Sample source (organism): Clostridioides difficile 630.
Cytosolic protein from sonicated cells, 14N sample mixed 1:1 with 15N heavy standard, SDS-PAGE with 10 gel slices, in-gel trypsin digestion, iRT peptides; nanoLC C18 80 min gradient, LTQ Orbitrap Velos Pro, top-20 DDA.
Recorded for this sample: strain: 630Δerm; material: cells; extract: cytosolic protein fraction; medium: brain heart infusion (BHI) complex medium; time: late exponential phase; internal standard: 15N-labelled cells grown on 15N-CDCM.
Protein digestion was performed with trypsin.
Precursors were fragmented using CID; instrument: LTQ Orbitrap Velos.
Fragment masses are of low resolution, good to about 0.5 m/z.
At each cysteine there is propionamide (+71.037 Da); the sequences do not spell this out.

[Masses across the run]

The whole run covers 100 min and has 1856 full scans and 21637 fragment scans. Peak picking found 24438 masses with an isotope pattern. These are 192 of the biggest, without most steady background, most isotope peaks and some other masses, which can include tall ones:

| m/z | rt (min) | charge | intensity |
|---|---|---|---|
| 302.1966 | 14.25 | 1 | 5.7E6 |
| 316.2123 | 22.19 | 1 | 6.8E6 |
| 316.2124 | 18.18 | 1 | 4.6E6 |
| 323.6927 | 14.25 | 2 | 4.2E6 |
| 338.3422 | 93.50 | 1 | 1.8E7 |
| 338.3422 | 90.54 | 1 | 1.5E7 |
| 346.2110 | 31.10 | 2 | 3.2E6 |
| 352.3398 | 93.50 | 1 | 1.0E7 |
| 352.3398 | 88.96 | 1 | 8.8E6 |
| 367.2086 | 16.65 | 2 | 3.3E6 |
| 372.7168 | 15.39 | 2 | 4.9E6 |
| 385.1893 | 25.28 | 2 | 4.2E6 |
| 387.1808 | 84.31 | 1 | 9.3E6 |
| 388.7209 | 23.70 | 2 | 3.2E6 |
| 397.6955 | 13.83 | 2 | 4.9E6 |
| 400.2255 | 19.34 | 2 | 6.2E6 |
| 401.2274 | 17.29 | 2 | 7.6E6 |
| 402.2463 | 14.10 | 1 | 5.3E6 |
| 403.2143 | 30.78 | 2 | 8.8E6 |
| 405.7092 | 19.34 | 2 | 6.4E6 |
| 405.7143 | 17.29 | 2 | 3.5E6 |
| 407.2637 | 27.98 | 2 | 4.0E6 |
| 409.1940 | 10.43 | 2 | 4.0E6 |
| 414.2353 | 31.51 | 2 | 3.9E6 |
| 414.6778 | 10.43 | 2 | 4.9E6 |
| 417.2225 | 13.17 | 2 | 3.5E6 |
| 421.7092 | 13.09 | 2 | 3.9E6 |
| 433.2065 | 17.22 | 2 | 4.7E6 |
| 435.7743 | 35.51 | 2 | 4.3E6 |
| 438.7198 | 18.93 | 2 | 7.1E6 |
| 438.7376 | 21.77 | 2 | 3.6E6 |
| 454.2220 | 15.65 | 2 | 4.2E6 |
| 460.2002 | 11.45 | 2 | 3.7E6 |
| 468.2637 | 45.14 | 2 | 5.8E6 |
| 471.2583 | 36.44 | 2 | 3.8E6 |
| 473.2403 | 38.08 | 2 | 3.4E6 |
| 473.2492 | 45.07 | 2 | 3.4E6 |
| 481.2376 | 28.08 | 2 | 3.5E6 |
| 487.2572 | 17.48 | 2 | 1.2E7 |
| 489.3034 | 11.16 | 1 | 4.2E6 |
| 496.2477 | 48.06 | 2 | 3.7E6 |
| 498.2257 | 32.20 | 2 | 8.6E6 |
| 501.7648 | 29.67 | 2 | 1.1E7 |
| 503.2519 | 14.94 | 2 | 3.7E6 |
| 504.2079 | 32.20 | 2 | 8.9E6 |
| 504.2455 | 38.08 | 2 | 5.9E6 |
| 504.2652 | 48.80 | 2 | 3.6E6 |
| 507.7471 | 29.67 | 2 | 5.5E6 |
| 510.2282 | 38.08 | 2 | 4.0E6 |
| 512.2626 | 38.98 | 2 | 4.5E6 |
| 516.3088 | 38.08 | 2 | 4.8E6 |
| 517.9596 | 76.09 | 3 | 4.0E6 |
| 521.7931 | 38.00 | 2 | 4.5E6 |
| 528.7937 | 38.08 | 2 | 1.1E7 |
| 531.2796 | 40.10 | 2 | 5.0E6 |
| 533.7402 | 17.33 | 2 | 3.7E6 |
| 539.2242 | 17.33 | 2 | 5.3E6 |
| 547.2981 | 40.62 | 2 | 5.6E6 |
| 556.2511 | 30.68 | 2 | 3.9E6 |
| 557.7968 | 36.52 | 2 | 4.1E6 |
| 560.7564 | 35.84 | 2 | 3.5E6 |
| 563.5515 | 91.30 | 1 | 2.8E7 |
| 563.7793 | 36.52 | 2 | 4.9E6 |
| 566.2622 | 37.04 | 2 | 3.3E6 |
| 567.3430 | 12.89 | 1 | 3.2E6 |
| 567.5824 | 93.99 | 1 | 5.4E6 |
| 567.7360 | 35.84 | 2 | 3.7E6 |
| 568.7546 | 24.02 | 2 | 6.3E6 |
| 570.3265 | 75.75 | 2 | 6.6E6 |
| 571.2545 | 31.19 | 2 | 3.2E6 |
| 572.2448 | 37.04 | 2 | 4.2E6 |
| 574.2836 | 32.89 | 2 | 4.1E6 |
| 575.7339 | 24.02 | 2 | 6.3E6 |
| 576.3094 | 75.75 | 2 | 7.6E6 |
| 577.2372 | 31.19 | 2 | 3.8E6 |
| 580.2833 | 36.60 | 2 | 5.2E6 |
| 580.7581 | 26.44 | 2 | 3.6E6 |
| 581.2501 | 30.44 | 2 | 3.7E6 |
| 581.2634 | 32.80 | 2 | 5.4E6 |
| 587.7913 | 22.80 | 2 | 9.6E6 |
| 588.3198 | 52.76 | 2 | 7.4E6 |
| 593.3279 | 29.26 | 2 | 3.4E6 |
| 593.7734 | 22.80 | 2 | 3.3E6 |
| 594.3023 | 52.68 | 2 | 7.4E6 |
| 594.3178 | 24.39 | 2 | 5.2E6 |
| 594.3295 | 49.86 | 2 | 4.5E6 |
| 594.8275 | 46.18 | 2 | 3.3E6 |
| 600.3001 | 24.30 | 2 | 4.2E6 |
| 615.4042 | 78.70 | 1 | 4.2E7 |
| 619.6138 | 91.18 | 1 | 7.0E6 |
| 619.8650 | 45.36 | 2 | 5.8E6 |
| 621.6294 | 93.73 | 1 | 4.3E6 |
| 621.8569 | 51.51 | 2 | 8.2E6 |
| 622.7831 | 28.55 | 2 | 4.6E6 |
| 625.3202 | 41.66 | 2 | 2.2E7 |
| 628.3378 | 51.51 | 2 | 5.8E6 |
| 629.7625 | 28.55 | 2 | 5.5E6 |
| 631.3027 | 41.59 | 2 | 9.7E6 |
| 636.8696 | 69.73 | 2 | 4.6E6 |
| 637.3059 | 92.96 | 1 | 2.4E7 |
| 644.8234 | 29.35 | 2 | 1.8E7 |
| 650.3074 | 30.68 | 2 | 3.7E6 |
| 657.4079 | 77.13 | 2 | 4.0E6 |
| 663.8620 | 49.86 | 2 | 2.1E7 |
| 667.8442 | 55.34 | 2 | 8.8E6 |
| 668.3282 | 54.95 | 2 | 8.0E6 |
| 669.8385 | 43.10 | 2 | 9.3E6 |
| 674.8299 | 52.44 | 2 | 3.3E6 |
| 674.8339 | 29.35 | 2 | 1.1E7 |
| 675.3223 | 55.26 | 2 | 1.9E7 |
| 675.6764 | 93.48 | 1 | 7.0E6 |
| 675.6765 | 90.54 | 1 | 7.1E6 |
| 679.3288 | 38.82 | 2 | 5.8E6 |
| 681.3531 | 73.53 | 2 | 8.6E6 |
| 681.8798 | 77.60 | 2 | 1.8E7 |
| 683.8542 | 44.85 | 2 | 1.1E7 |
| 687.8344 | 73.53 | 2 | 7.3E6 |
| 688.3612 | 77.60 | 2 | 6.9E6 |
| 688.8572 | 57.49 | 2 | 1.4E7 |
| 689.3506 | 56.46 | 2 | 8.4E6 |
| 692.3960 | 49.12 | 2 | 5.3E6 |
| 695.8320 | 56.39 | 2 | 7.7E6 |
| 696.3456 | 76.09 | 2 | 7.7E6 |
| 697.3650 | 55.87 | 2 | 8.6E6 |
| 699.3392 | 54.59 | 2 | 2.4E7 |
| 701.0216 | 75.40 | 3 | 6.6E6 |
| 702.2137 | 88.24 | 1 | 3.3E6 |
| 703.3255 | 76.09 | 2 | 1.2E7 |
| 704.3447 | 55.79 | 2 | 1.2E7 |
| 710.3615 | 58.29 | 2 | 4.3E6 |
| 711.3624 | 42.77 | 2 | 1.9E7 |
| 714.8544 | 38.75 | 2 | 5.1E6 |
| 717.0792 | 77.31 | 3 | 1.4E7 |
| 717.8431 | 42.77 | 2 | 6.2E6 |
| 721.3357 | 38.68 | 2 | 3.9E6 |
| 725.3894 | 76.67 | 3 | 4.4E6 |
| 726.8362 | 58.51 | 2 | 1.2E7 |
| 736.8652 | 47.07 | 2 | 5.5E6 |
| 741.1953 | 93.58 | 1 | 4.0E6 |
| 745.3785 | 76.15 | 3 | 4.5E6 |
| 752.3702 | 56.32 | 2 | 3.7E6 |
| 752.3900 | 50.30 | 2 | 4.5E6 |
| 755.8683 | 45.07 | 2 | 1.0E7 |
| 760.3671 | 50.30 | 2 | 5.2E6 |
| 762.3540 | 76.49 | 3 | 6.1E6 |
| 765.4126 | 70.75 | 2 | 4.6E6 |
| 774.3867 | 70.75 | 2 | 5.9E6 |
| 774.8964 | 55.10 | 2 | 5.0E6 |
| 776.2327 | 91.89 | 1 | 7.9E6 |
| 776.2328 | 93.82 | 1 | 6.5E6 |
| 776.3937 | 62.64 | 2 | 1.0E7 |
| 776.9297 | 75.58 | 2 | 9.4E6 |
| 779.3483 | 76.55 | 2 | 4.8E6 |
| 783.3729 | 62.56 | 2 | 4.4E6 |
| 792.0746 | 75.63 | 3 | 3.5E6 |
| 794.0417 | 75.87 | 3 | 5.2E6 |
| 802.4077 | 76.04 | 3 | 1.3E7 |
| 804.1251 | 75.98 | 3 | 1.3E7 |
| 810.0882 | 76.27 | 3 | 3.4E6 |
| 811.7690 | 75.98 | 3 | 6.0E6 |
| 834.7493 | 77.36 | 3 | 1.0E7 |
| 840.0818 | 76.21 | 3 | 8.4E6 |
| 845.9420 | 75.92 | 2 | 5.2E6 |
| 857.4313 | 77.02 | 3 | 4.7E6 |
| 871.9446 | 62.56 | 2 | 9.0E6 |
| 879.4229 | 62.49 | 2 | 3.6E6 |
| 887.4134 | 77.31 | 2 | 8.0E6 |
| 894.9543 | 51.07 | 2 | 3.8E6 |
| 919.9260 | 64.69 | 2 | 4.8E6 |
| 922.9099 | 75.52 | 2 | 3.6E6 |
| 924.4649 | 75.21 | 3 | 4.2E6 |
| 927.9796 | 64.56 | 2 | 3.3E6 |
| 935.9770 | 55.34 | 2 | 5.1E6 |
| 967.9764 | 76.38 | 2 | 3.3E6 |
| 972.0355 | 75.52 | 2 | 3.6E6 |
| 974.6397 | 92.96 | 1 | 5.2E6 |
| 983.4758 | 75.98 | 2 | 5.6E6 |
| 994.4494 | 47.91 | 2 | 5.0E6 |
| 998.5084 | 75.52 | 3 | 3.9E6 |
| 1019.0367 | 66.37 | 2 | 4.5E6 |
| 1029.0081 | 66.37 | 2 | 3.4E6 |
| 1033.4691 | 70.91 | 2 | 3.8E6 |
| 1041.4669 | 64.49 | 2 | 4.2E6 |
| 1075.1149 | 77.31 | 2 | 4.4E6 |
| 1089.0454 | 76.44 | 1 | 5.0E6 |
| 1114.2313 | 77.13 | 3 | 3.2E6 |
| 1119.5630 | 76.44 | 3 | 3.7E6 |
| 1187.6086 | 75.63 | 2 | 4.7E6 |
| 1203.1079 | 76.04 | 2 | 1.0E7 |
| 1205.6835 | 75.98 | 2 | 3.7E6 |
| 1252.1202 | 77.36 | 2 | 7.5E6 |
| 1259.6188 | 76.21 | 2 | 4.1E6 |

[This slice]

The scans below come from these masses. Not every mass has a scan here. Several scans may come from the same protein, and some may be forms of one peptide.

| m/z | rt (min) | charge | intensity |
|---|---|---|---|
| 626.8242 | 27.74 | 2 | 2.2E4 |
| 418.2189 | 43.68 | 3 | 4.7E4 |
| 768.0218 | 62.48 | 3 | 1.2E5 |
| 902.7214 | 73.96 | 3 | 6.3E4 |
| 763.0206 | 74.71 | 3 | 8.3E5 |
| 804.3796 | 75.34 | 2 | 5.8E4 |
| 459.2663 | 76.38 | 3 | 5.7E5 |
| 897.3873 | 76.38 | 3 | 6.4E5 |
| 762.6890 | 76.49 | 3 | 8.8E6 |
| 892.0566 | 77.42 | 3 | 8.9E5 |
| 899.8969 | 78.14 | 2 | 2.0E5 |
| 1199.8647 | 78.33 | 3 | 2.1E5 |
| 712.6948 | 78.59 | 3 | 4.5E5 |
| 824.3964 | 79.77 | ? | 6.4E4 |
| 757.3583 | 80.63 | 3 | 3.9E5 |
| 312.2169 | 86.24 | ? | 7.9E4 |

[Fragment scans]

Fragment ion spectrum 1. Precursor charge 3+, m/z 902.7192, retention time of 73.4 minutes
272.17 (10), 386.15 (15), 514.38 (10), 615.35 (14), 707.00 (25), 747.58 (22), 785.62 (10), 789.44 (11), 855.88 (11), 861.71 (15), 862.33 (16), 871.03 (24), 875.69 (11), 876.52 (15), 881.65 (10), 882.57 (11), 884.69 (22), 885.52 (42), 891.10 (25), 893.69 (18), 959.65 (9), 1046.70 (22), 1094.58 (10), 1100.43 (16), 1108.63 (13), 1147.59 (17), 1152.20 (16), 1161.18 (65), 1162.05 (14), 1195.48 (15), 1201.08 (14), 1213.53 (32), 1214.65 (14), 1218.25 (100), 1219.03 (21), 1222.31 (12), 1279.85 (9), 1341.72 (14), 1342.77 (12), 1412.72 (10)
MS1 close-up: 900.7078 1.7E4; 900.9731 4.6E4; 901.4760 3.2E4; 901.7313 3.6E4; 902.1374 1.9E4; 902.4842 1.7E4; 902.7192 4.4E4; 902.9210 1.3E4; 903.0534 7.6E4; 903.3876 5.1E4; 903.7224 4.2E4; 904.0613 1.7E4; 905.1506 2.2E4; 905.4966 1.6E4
Ion assignments:
272.17 → y2 +PR
386.15 → y3 +N
514.38 → y5 +GA
615.35 → y6 +T
789.44 → y7 +C
1147.59 → y10 +DDQ
747.58 → y13^2 +QAF
1100.43 → b9
1213.53 → b10 +I
1341.72 → b11 +Q
1412.72 → b12 +A
707.00 → b12^2
959.65 → b16^2
1046.70 → b17^2 +C
1161.18 → b20^2 +TGA
1218.25 → b21^2 +N
1195.48 → b10-18
1152.20 → b20-18^2
1214.65 → b10 13C
1342.77 → b11 13C
Call: FM[Oxidation]DSIDEM[Oxidation]VIQAFDDQCTGANPR
P(correct): 99%
Protein: Aldehyde-alcohol dehydrogenase (adhE_1, A0AB74Q8D4)

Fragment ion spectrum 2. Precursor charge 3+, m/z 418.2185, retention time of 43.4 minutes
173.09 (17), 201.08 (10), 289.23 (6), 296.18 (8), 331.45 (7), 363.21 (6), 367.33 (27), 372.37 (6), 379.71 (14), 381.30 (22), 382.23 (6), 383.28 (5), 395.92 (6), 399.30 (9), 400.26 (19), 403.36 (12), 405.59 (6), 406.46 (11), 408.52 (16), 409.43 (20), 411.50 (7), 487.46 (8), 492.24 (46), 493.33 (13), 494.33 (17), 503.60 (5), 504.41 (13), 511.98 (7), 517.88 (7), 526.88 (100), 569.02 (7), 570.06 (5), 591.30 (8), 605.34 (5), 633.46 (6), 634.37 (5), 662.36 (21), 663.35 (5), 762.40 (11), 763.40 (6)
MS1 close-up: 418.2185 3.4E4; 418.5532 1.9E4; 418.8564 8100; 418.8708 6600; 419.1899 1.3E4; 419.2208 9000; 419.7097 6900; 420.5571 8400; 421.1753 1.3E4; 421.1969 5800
Ion assignments:
363.21 → y3 +ESK
492.24 → y4 +E
591.30 → y5 +V
296.18 → y5^2
526.88 → y9^2
201.08 → b2 +SI
605.34 → b5 +KEF
662.36 → b6 +G
381.30 → b7^2 +V
517.88 → y9-18^2
372.37 → b7-18^2
173.09 → a2
493.33 → y4 13C
663.35 → b6 13C
Call: SIKEFGVEESK
P(correct): 99%
Protein: Aldehyde-alcohol dehydrogenase (adhE_1, A0AB74Q8D4)

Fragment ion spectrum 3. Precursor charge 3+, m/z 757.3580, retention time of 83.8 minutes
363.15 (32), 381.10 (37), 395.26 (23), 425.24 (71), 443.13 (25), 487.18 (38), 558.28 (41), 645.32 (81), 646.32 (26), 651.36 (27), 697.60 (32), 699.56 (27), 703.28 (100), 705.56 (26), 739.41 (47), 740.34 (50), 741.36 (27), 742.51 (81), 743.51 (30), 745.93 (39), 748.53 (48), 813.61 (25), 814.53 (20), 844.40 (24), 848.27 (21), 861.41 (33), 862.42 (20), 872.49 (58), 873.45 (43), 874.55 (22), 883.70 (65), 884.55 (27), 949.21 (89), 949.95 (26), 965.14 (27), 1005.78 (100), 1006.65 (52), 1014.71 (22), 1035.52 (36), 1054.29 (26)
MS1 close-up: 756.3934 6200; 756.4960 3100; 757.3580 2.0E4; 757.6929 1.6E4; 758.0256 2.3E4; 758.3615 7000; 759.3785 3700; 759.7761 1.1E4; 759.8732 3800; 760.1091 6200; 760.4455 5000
Ion assignments:
395.26 → y3 +YGR
558.28 → y4 +Y
645.32 → y5 +S
872.49 → y7 +LN
1035.52 → y8 +Y
705.56 → y11^2 +KDM
883.70 → y14^2 +NEI
949.21 → y15^2 +M
1005.78 → y16^2 +L
1054.29 → y17^2 +P
703.28 → y17^3
861.41 → b7
813.61 → b13^2
844.40 → b7-17
646.32 → y5 13C
862.42 → b7 13C
Call: YPLMNEIKDMYLNSYYGR
P(correct): 99%
Protein: Aldehyde-alcohol dehydrogenase (adhE_1, A0AB74Q8D4)

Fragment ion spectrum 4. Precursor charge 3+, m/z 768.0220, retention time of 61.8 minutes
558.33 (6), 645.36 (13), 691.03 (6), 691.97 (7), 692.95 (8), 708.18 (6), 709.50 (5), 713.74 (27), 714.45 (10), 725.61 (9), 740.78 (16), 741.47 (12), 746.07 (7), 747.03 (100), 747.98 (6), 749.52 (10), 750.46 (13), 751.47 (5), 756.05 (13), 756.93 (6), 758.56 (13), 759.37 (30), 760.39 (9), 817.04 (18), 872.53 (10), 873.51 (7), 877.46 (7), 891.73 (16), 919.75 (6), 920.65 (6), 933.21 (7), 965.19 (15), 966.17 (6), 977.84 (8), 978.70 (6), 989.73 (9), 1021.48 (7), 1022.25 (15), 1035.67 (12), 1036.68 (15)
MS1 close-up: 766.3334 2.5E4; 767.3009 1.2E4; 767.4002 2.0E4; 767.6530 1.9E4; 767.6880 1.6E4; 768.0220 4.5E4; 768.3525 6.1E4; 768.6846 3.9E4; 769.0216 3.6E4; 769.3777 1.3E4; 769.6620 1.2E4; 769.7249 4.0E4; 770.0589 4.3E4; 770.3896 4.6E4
Against scan 3, the neutral mass is about 31.99 Da heavier. The peaks in common include that scan's y4, y5, y7 and y8. Moved by the same mass, divided by the ion's charge: scan 3's y15^2 to 965.19, y16^2 to 1021.48.
Ion assignments:
558.33 → y4
645.36 → y5 +S
759.37 → y6 +N
872.53 → y7 +L
1035.67 → y8 +Y
891.73 → y14^2
965.19 → y15^2 +M[Oxidation]
1021.48 → y16^2 +L
877.46 → b7
741.47 → y6-18
713.74 → y11^2 or y17^3
760.39 → y6 13C
873.51 → y7 13C
Call: YPLM[Oxidation]NEIKDM[Oxidation]YLNSYYGR
P(correct): 99%
Protein: Aldehyde-alcohol dehydrogenase (adhE_1, A0AB74Q8D4)

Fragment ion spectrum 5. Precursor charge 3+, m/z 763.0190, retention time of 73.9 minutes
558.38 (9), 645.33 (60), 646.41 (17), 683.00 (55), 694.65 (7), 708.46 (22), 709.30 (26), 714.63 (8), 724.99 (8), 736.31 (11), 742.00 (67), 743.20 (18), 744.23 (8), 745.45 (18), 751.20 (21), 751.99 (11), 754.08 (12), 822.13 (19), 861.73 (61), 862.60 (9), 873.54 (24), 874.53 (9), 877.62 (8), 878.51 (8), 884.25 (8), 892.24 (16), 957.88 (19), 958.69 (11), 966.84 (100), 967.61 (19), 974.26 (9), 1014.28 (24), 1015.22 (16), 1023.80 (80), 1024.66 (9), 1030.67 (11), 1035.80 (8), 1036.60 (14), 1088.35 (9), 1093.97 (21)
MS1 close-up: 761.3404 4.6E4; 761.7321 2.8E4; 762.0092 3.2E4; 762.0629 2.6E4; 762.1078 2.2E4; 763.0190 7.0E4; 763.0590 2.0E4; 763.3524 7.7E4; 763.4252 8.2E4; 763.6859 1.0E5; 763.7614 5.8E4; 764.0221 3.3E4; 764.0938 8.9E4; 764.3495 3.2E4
Ion assignments:
558.38 → y4
645.33 → y5 +S
873.54 → y7 +LN[Deamidated]
1036.60 → y8 +Y
884.25 → y14^2
957.88 → y15^2 +M[Oxidation]
1014.28 → y16^2 +L
877.62 → b7
822.13 → b13^2
646.41 → y5 13C
874.53 → y7 13C
Call: YPLM[Oxidation]NEIKDMYLN[Deamidated]SYYGR
P(correct): 45%
Protein: Aldehyde-alcohol dehydrogenase (adhE_1, A0AB74Q8D4), if the peptide is right

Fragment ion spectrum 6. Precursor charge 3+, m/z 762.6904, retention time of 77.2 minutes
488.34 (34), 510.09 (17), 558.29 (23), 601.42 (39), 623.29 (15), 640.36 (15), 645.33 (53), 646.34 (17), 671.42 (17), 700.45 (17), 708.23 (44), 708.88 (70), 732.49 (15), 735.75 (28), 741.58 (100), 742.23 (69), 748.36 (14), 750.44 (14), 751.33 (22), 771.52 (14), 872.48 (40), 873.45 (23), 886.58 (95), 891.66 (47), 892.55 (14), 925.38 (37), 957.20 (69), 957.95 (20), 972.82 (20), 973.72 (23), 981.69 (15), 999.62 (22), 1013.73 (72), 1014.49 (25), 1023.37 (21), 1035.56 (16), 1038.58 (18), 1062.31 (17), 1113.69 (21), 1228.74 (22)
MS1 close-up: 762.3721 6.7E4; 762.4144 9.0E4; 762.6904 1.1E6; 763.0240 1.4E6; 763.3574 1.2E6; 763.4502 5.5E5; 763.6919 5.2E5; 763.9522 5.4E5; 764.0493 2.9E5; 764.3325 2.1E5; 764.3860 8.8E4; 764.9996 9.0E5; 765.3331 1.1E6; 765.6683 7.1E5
Against scan 4, this peptide measures about 15.99 Da lighter. The peaks in common include scan 4's y4, y5, y7, y8 and y14^2. Moved by the same mass, divided by the ion's charge: that scan's y15^2 to 957.20, y16^2 to 1013.73.
Ion assignments:
558.29 → y4
645.33 → y5 +S
872.48 → y7 +LN
1035.56 → y8 +Y
891.66 → y14^2
957.20 → y15^2 +M
1013.73 → y16^2 +L
1062.31 → y17^2 +P
748.36 → b6
708.23 → b11^2
640.36 → y10-18^2
646.34 → y5 13C
873.45 → y7 13C
Call: YPLMNEIKDM[Oxidation]YLNSYYGR
P(correct): 95%
Protein: Aldehyde-alcohol dehydrogenase (adhE_1, A0AB74Q8D4)

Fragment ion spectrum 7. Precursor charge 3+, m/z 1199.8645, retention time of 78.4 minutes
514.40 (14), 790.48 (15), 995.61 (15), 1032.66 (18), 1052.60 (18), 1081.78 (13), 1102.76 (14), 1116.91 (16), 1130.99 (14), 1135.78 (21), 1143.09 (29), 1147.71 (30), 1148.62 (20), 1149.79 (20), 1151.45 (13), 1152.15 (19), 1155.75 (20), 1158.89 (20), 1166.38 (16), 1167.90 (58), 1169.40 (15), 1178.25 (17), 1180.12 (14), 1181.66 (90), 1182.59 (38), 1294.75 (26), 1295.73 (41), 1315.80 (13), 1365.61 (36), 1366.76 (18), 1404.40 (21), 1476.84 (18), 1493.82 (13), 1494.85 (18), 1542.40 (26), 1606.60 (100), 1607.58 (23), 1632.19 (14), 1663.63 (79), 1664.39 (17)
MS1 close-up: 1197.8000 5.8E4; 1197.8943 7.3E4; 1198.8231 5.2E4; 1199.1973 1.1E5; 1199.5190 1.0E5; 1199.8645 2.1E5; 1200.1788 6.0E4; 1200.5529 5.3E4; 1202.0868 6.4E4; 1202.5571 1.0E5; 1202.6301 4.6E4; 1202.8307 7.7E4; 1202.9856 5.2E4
Ion assignments:
514.40 → y5
1032.66 → y9
1147.71 → y10 +D
1294.75 → y11 +F
1365.61 → y12 +A
1493.82 → y13 +Q
1632.19 → y28^2
1315.80 → b11
995.61 → b17^2
1404.40 → b24^2
1476.84 → y13-17
1148.62 → y10 13C
1366.76 → y12 13C
Call: EFGVEESKFM[Oxidation]DSIDEMVIQAFDDQCTGANPR isolated at M+2
P(correct): 50%
Close rivals: EFGVEESKFMDSIDEM[Oxidation]VIQAFDDQCTGANPR isolated at M+2 - 40%
Positional isomers that this scan does not fully resolve.
Protein: Aldehyde-alcohol dehydrogenase (adhE_1, A0AB74Q8D4)

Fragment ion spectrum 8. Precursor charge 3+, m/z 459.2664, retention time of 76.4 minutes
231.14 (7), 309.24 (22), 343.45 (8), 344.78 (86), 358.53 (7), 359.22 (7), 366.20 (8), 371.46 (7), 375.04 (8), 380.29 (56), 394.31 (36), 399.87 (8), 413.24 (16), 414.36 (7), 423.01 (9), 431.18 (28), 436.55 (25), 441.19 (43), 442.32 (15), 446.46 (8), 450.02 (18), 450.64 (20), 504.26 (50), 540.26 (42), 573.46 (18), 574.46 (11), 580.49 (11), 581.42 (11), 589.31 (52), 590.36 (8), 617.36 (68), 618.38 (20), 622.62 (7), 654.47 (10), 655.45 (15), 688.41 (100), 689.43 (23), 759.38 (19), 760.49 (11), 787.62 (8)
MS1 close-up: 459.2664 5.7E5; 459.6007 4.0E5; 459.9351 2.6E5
Ion assignments:
504.26 → y4
617.36 → y5 +I
309.24 → y5^2
394.31 → y7^2 +VA
450.64 → y8^2 +L
589.31 → b5
759.38 → b7 +VA
380.29 → b7^2
371.46 → b7-18^2
344.78 → y6^2 or b6^2
688.41 → y6 or b6
590.36 → b5 13C
618.38 → y5 13C
760.49 → b7 13C
Call: FQSLLVAIEDLK
P(correct): 99%
Protein: Aldehyde-alcohol dehydrogenase (adhE_1, A0AB74Q8D4)

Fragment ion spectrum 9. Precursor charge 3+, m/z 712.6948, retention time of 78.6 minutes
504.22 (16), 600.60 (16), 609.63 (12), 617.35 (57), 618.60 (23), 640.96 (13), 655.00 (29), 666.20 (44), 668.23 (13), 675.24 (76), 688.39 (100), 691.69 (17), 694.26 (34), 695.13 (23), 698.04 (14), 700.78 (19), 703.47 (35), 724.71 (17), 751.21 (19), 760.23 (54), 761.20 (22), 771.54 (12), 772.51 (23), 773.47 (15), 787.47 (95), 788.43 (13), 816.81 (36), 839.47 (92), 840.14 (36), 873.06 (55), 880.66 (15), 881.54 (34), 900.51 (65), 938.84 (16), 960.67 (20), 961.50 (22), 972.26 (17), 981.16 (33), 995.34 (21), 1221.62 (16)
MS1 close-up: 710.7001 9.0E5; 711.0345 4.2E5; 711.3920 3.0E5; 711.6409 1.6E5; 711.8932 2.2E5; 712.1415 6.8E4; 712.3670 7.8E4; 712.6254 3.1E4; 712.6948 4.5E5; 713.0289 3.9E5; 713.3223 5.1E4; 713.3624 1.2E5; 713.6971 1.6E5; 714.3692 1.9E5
Against scan 8, this peptide measures about 760.29 Da heavier. Shared peaks include that scan's y4 and y5. Shifted by that mass, divided by the ion's charge: scan 8's b7^2 to 760.23 (b14^2 here).
Ion assignments:
504.22 → y4
617.35 → y5 +I
688.39 → y6 +A
787.47 → y7 +V
900.51 → y8 +L
675.24 → b12^2
724.71 → b13^2 +V
760.23 → b14^2 +A
995.34 → b18^2
816.81 → b15^2 or y14^2
881.54 → b16^2 or y15^2
938.84 → b17^2 or y16^2
788.43 → y7 13C
Call: GN[Deamidated]SDEEKFQSLLVAIEDLK
P(correct): 90%
Protein: Aldehyde-alcohol dehydrogenase (adhE_1, A0AB74Q8D4)

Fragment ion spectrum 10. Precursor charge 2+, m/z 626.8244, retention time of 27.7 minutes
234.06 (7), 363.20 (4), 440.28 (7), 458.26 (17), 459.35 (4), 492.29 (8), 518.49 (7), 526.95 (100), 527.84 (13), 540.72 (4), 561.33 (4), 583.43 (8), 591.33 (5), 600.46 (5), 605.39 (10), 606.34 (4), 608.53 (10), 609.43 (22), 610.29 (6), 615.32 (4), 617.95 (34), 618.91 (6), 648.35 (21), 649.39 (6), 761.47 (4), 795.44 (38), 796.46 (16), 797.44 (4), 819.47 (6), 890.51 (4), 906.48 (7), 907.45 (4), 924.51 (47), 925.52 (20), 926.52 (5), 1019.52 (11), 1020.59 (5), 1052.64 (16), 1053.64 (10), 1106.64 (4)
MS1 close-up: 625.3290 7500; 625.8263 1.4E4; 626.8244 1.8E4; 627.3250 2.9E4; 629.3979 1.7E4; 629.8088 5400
The same neutral mass as scan 2, in a different charge state, but 16 min earlier. Recurring here: that scan's b5, y3, y4, y5 and y9^2.
Ion assignments:
234.06 → y2 +SK
363.20 → y3 +E
492.29 → y4 +E
591.33 → y5 +V
648.35 → y6 +G
795.44 → y7 +F
924.51 → y8 +E
1052.64 → y9 +K
526.95 → y9^2
583.43 → y10^2 +I
458.26 → b4
605.39 → b5 +F
761.47 → b7 +GV
890.51 → b8 +E
1019.52 → b9 +E
1106.64 → b10 +S
906.48 → y8-18
440.28 → b4-18
617.95 → parent-18^2
459.35 → b4 13C
606.34 → b5 13C
649.39 → y6 13C
796.46 → y7 13C
925.52 → y8 13C
1020.59 → b9 13C
1053.64 → y9 13C
Call: SIKEFGVEESK
P(correct): 99%
Protein: Aldehyde-alcohol dehydrogenase (adhE_1, A0AB74Q8D4)

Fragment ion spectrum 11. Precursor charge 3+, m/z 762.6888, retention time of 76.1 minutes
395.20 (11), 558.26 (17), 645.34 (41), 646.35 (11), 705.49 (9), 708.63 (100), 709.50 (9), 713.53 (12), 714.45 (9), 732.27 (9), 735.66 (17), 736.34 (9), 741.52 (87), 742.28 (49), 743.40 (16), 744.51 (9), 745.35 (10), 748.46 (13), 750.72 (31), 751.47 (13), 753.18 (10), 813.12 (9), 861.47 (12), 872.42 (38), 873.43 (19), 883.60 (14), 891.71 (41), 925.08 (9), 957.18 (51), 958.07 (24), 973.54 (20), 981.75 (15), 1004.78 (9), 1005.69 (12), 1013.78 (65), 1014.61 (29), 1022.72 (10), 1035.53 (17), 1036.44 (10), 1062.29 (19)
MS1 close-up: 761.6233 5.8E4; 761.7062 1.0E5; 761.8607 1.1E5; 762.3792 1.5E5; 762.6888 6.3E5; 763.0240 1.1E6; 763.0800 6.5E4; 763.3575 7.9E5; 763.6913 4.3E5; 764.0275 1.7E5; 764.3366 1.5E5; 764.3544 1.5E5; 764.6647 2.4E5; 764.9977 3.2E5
The same precursor as scan 6. The peaks in common include scan 6's y4, y5, y7, y8, y14^2, y15^2, y16^2 and y17^2.
Ion assignments:
395.20 → y3 +YGR
558.26 → y4 +Y
645.34 → y5 +S
872.42 → y7 +LN
1035.53 → y8 +Y
713.53 → y11^2 +KDM[Oxidation]
891.71 → y14^2 +NEI
957.18 → y15^2 +M
1013.78 → y16^2 +L
1062.29 → y17^2 +P
708.63 → y17^3
748.46 → b6
861.47 → b7 +I
646.35 → y5 13C
873.43 → y7 13C
1036.44 → y8 13C
Call: YPLMNEIKDM[Oxidation]YLNSYYGR
P(correct): 85%
Close rivals: YPLM[Oxidation]NEIKDMYLNSYYGR - 15%
Positional isomers that this scan does not fully resolve.
Protein: Aldehyde-alcohol dehydrogenase (adhE_1, A0AB74Q8D4)

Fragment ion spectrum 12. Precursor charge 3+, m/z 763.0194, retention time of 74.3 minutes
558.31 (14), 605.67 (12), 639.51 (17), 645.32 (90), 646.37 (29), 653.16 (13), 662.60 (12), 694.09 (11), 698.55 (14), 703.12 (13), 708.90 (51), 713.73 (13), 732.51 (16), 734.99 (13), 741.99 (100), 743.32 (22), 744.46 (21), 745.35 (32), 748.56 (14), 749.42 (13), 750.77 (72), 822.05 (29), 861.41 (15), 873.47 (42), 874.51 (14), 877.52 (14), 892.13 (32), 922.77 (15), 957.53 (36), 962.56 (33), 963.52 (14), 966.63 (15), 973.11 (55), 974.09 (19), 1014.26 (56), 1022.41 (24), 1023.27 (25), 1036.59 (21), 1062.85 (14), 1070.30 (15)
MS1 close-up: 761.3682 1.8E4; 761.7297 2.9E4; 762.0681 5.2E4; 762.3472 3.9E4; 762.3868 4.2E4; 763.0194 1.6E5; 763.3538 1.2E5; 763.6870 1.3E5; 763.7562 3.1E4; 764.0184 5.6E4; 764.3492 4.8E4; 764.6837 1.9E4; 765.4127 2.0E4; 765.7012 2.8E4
Relative to scan 6, the neutral mass is about 0.99 Da heavier. Shared peaks include scan 6's y4, y5, y14^2 and y15^2.
Ion assignments:
558.31 → y4
645.32 → y5 +S
873.47 → y7 +LN[Deamidated]
1036.59 → y8 +Y
713.73 → y11^2 +KDM[Oxidation]
892.13 → y14^2 +NEI
957.53 → y15^2 +M
1014.26 → y16^2 +L
1062.85 → y17^2 +P
708.90 → y17^3
861.41 → b7
822.05 → b13^2
743.32 → y6-17
646.37 → y5 13C
874.51 → y7 13C
Call: YPLMNEIKDM[Oxidation]YLN[Deamidated]SYYGR
P(correct): 85%
Protein: Aldehyde-alcohol dehydrogenase (adhE_1, A0AB74Q8D4)

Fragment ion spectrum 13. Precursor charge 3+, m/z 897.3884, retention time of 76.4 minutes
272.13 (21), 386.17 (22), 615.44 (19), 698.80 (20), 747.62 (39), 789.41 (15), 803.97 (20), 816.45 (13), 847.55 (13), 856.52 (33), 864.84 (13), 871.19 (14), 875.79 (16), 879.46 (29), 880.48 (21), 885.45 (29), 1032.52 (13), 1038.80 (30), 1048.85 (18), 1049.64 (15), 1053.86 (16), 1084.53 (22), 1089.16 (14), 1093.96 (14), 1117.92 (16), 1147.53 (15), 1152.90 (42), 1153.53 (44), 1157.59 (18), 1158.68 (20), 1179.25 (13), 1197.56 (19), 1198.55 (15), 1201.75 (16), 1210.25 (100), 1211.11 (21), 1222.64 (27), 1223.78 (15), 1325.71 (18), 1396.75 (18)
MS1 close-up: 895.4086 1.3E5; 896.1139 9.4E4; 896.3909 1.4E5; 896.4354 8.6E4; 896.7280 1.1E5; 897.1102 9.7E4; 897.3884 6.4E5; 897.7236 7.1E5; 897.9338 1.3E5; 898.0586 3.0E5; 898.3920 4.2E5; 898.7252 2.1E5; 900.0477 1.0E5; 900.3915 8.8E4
Compared with scan 1, this peptide measures about 15.99 Da lighter. Recurring here: that scan's y2, y3, y6, y7, y10 and y13^2. Moved by the same mass, divided by the ion's charge: that scan's b9 to 1084.53, b10 to 1197.56, b11 to 1325.71, b12 to 1396.75, b12^2 to 698.80.
Ion assignments:
272.13 → y2 +PR
386.17 → y3 +N
615.44 → y6 +TGA
789.41 → y7 +C
1032.52 → y9 +DQ
1147.53 → y10 +D
747.62 → y13^2 +QAF
803.97 → y14^2 +I
1084.53 → b9
1197.56 → b10 +I
1325.71 → b11 +Q
1396.75 → b12 +A
698.80 → b12^2
1038.80 → b17^2
1089.16 → b18^2 +T
1117.92 → b19^2 +G
1152.90 → b20^2 +A
1210.25 → b21^2 +N
Call: FM[Oxidation]DSIDEMVIQAFDDQCTGANPR
P(correct): 50%
Close rivals: FMDSIDEM[Oxidation]VIQAFDDQCTGANPR - 45%
Positional isomers that this scan does not fully resolve.
Protein: Aldehyde-alcohol dehydrogenase (adhE_1, A0AB74Q8D4)

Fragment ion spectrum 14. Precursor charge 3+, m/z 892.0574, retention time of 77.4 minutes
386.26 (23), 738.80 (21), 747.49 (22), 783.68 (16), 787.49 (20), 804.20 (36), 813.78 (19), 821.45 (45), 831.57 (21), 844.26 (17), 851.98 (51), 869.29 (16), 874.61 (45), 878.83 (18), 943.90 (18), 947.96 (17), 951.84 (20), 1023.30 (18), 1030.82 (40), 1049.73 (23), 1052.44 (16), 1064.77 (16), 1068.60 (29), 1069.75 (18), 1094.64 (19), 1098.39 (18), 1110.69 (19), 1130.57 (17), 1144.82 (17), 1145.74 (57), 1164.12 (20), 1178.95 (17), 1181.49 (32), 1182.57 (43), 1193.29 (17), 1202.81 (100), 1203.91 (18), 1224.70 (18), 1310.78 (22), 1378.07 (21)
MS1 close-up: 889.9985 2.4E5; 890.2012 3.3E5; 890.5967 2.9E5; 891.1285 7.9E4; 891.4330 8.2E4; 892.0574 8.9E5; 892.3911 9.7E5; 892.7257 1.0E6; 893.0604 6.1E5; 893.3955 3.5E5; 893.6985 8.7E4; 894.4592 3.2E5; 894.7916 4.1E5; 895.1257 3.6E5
Relative to scan 1, this peptide measures about 31.99 Da lighter. Recurring here: that scan's y3 and y13^2. Shifted by that mass, divided by the ion's charge: scan 1's b9 to 1068.60, b10 to 1181.49, b16^2 to 943.90, b17^2 to 1030.82, b20^2 to 1144.82.
Ion assignments:
386.26 → y3 +NPR
747.49 → y13^2
804.20 → y14^2 +I
1068.60 → b9
1181.49 → b10 +I
943.90 → b16^2
1030.82 → b17^2 +C
1144.82 → b20^2 +TGA
1130.57 → y10-17
1193.29 → b21-18^2
1069.75 → b9 13C
Call: FMDSIDEMVIQAFDDQCTGANPR
P(correct): 60%
Protein: Aldehyde-alcohol dehydrogenase (adhE_1, A0AB74Q8D4), if the peptide is right

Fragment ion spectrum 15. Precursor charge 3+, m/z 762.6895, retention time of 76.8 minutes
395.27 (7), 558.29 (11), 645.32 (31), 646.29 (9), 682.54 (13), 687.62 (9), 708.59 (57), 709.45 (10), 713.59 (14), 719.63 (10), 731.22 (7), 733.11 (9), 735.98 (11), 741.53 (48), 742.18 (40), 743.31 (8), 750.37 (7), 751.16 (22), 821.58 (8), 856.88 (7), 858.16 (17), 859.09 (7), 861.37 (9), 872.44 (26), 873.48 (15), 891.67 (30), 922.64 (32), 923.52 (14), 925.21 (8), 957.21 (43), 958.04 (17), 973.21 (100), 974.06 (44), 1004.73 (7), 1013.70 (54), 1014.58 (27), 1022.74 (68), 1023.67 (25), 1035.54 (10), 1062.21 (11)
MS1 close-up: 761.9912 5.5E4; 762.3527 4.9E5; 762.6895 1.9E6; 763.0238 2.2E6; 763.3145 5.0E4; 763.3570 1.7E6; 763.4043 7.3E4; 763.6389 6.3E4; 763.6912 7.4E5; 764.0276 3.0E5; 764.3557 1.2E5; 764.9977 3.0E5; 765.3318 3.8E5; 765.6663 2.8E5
The same precursor as scan 11. The peaks in common include that scan's y5, y7, y8, y11^2, y14^2, y15^2, y16^2 and y17^2.
Ion assignments:
395.27 → y3 +YGR
558.29 → y4 +Y
645.32 → y5 +S
872.44 → y7 +LN
1035.54 → y8 +Y
713.59 → y11^2 +KDM[Oxidation]
891.67 → y14^2 +NEI
957.21 → y15^2 +M
1013.70 → y16^2 +L
1062.21 → y17^2 +P
861.37 → b7
821.58 → b13^2
1004.73 → y16-18^2
731.22 → b6-17
646.29 → y5 13C
873.48 → y7 13C
Call: YPLMNEIKDM[Oxidation]YLNSYYGR
P(correct): 98%
Protein: Aldehyde-alcohol dehydrogenase (adhE_1, A0AB74Q8D4)

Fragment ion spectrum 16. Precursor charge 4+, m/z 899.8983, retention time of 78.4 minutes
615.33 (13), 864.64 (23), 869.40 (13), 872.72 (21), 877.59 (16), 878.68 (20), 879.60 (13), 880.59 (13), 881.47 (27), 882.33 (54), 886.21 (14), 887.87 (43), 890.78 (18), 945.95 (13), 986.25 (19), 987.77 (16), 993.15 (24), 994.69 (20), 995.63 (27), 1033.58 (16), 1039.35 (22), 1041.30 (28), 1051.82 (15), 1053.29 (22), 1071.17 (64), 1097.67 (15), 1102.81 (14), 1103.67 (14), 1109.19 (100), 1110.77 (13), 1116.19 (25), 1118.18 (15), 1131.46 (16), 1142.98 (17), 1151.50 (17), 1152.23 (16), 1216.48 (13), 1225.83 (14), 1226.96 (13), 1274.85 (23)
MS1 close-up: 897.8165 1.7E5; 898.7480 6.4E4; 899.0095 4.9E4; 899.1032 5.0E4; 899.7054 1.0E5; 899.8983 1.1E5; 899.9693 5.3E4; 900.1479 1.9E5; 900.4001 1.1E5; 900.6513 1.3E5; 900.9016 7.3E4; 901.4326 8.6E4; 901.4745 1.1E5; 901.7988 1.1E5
Ion assignments:
615.33 → y6
1041.30 → y18^2
1097.67 → y19^2 +I
945.95 → b16^2
995.63 → b17^2 +V
1116.19 → b19^2 +IQ
1151.50 → b20^2 +A
Call: EFGVEESKFM[Oxidation]DSIDEMVIQAFDDQCTGANPR isolated at M+1
P(correct): 60%
Close rivals: EFGVEESKFMDSIDEM[Oxidation]VIQAFDDQCTGANPR isolated at M+1 - 30%
Positional isomers that this scan does not fully resolve.
Protein: Aldehyde-alcohol dehydrogenase (adhE_1, A0AB74Q8D4)

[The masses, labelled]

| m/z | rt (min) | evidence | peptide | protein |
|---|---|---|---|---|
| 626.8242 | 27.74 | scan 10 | SIKEFGVEESK | Aldehyde-alcohol dehydrogenase (A0AB74Q8D4) |
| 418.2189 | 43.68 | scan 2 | SIKEFGVEESK | Aldehyde-alcohol dehydrogenase (A0AB74Q8D4) |
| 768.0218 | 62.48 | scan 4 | YPLM[Oxidation]NEIKDM[Oxidation]YLNSYYGR | Aldehyde-alcohol dehydrogenase (A0AB74Q8D4) |
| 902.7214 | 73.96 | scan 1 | FM[Oxidation]DSIDEM[Oxidation]VIQAFDDQCTGANPR | Aldehyde-alcohol dehydrogenase (A0AB74Q8D4) |
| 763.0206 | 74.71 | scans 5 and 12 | YPLMNEIKDM[Oxidation]YLN[Deamidated]SYYGR | Aldehyde-alcohol dehydrogenase (A0AB74Q8D4) |
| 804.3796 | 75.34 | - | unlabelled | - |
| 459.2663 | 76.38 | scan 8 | FQSLLVAIEDLK | Aldehyde-alcohol dehydrogenase (A0AB74Q8D4) |
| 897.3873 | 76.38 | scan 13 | FM[Oxidation]DSIDEMVIQAFDDQCTGANPR (site uncertain) | Aldehyde-alcohol dehydrogenase (A0AB74Q8D4) |
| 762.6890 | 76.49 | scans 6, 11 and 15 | YPLMNEIKDM[Oxidation]YLNSYYGR | Aldehyde-alcohol dehydrogenase (A0AB74Q8D4) |
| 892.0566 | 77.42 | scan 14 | FMDSIDEMVIQAFDDQCTGANPR (uncertain) | Aldehyde-alcohol dehydrogenase (A0AB74Q8D4), if the peptide is right |
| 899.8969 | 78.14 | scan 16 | EFGVEESKFM[Oxidation]DSIDEMVIQAFDDQCTGANPR isolated at M+1 (site uncertain) | Aldehyde-alcohol dehydrogenase (A0AB74Q8D4) |
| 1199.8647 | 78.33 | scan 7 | EFGVEESKFM[Oxidation]DSIDEMVIQAFDDQCTGANPR isolated at M+2 (site uncertain) | Aldehyde-alcohol dehydrogenase (A0AB74Q8D4) |
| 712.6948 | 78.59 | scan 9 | GN[Deamidated]SDEEKFQSLLVAIEDLK | Aldehyde-alcohol dehydrogenase (A0AB74Q8D4) |
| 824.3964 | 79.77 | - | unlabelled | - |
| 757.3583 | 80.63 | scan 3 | YPLMNEIKDMYLNSYYGR | Aldehyde-alcohol dehydrogenase (A0AB74Q8D4) |
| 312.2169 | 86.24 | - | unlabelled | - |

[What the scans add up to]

- Scans 1, 2, 3, 4, 6, 7, 8, 9, 10, 11, 12, 13, 15 and 16: 6 peptides of Aldehyde-alcohol dehydrogenase (adhE_1, A0AB74Q8D4). These scans cover residues 807-825 and 833-884 of its 884 residues. Scans 5 and 14 may belong here too.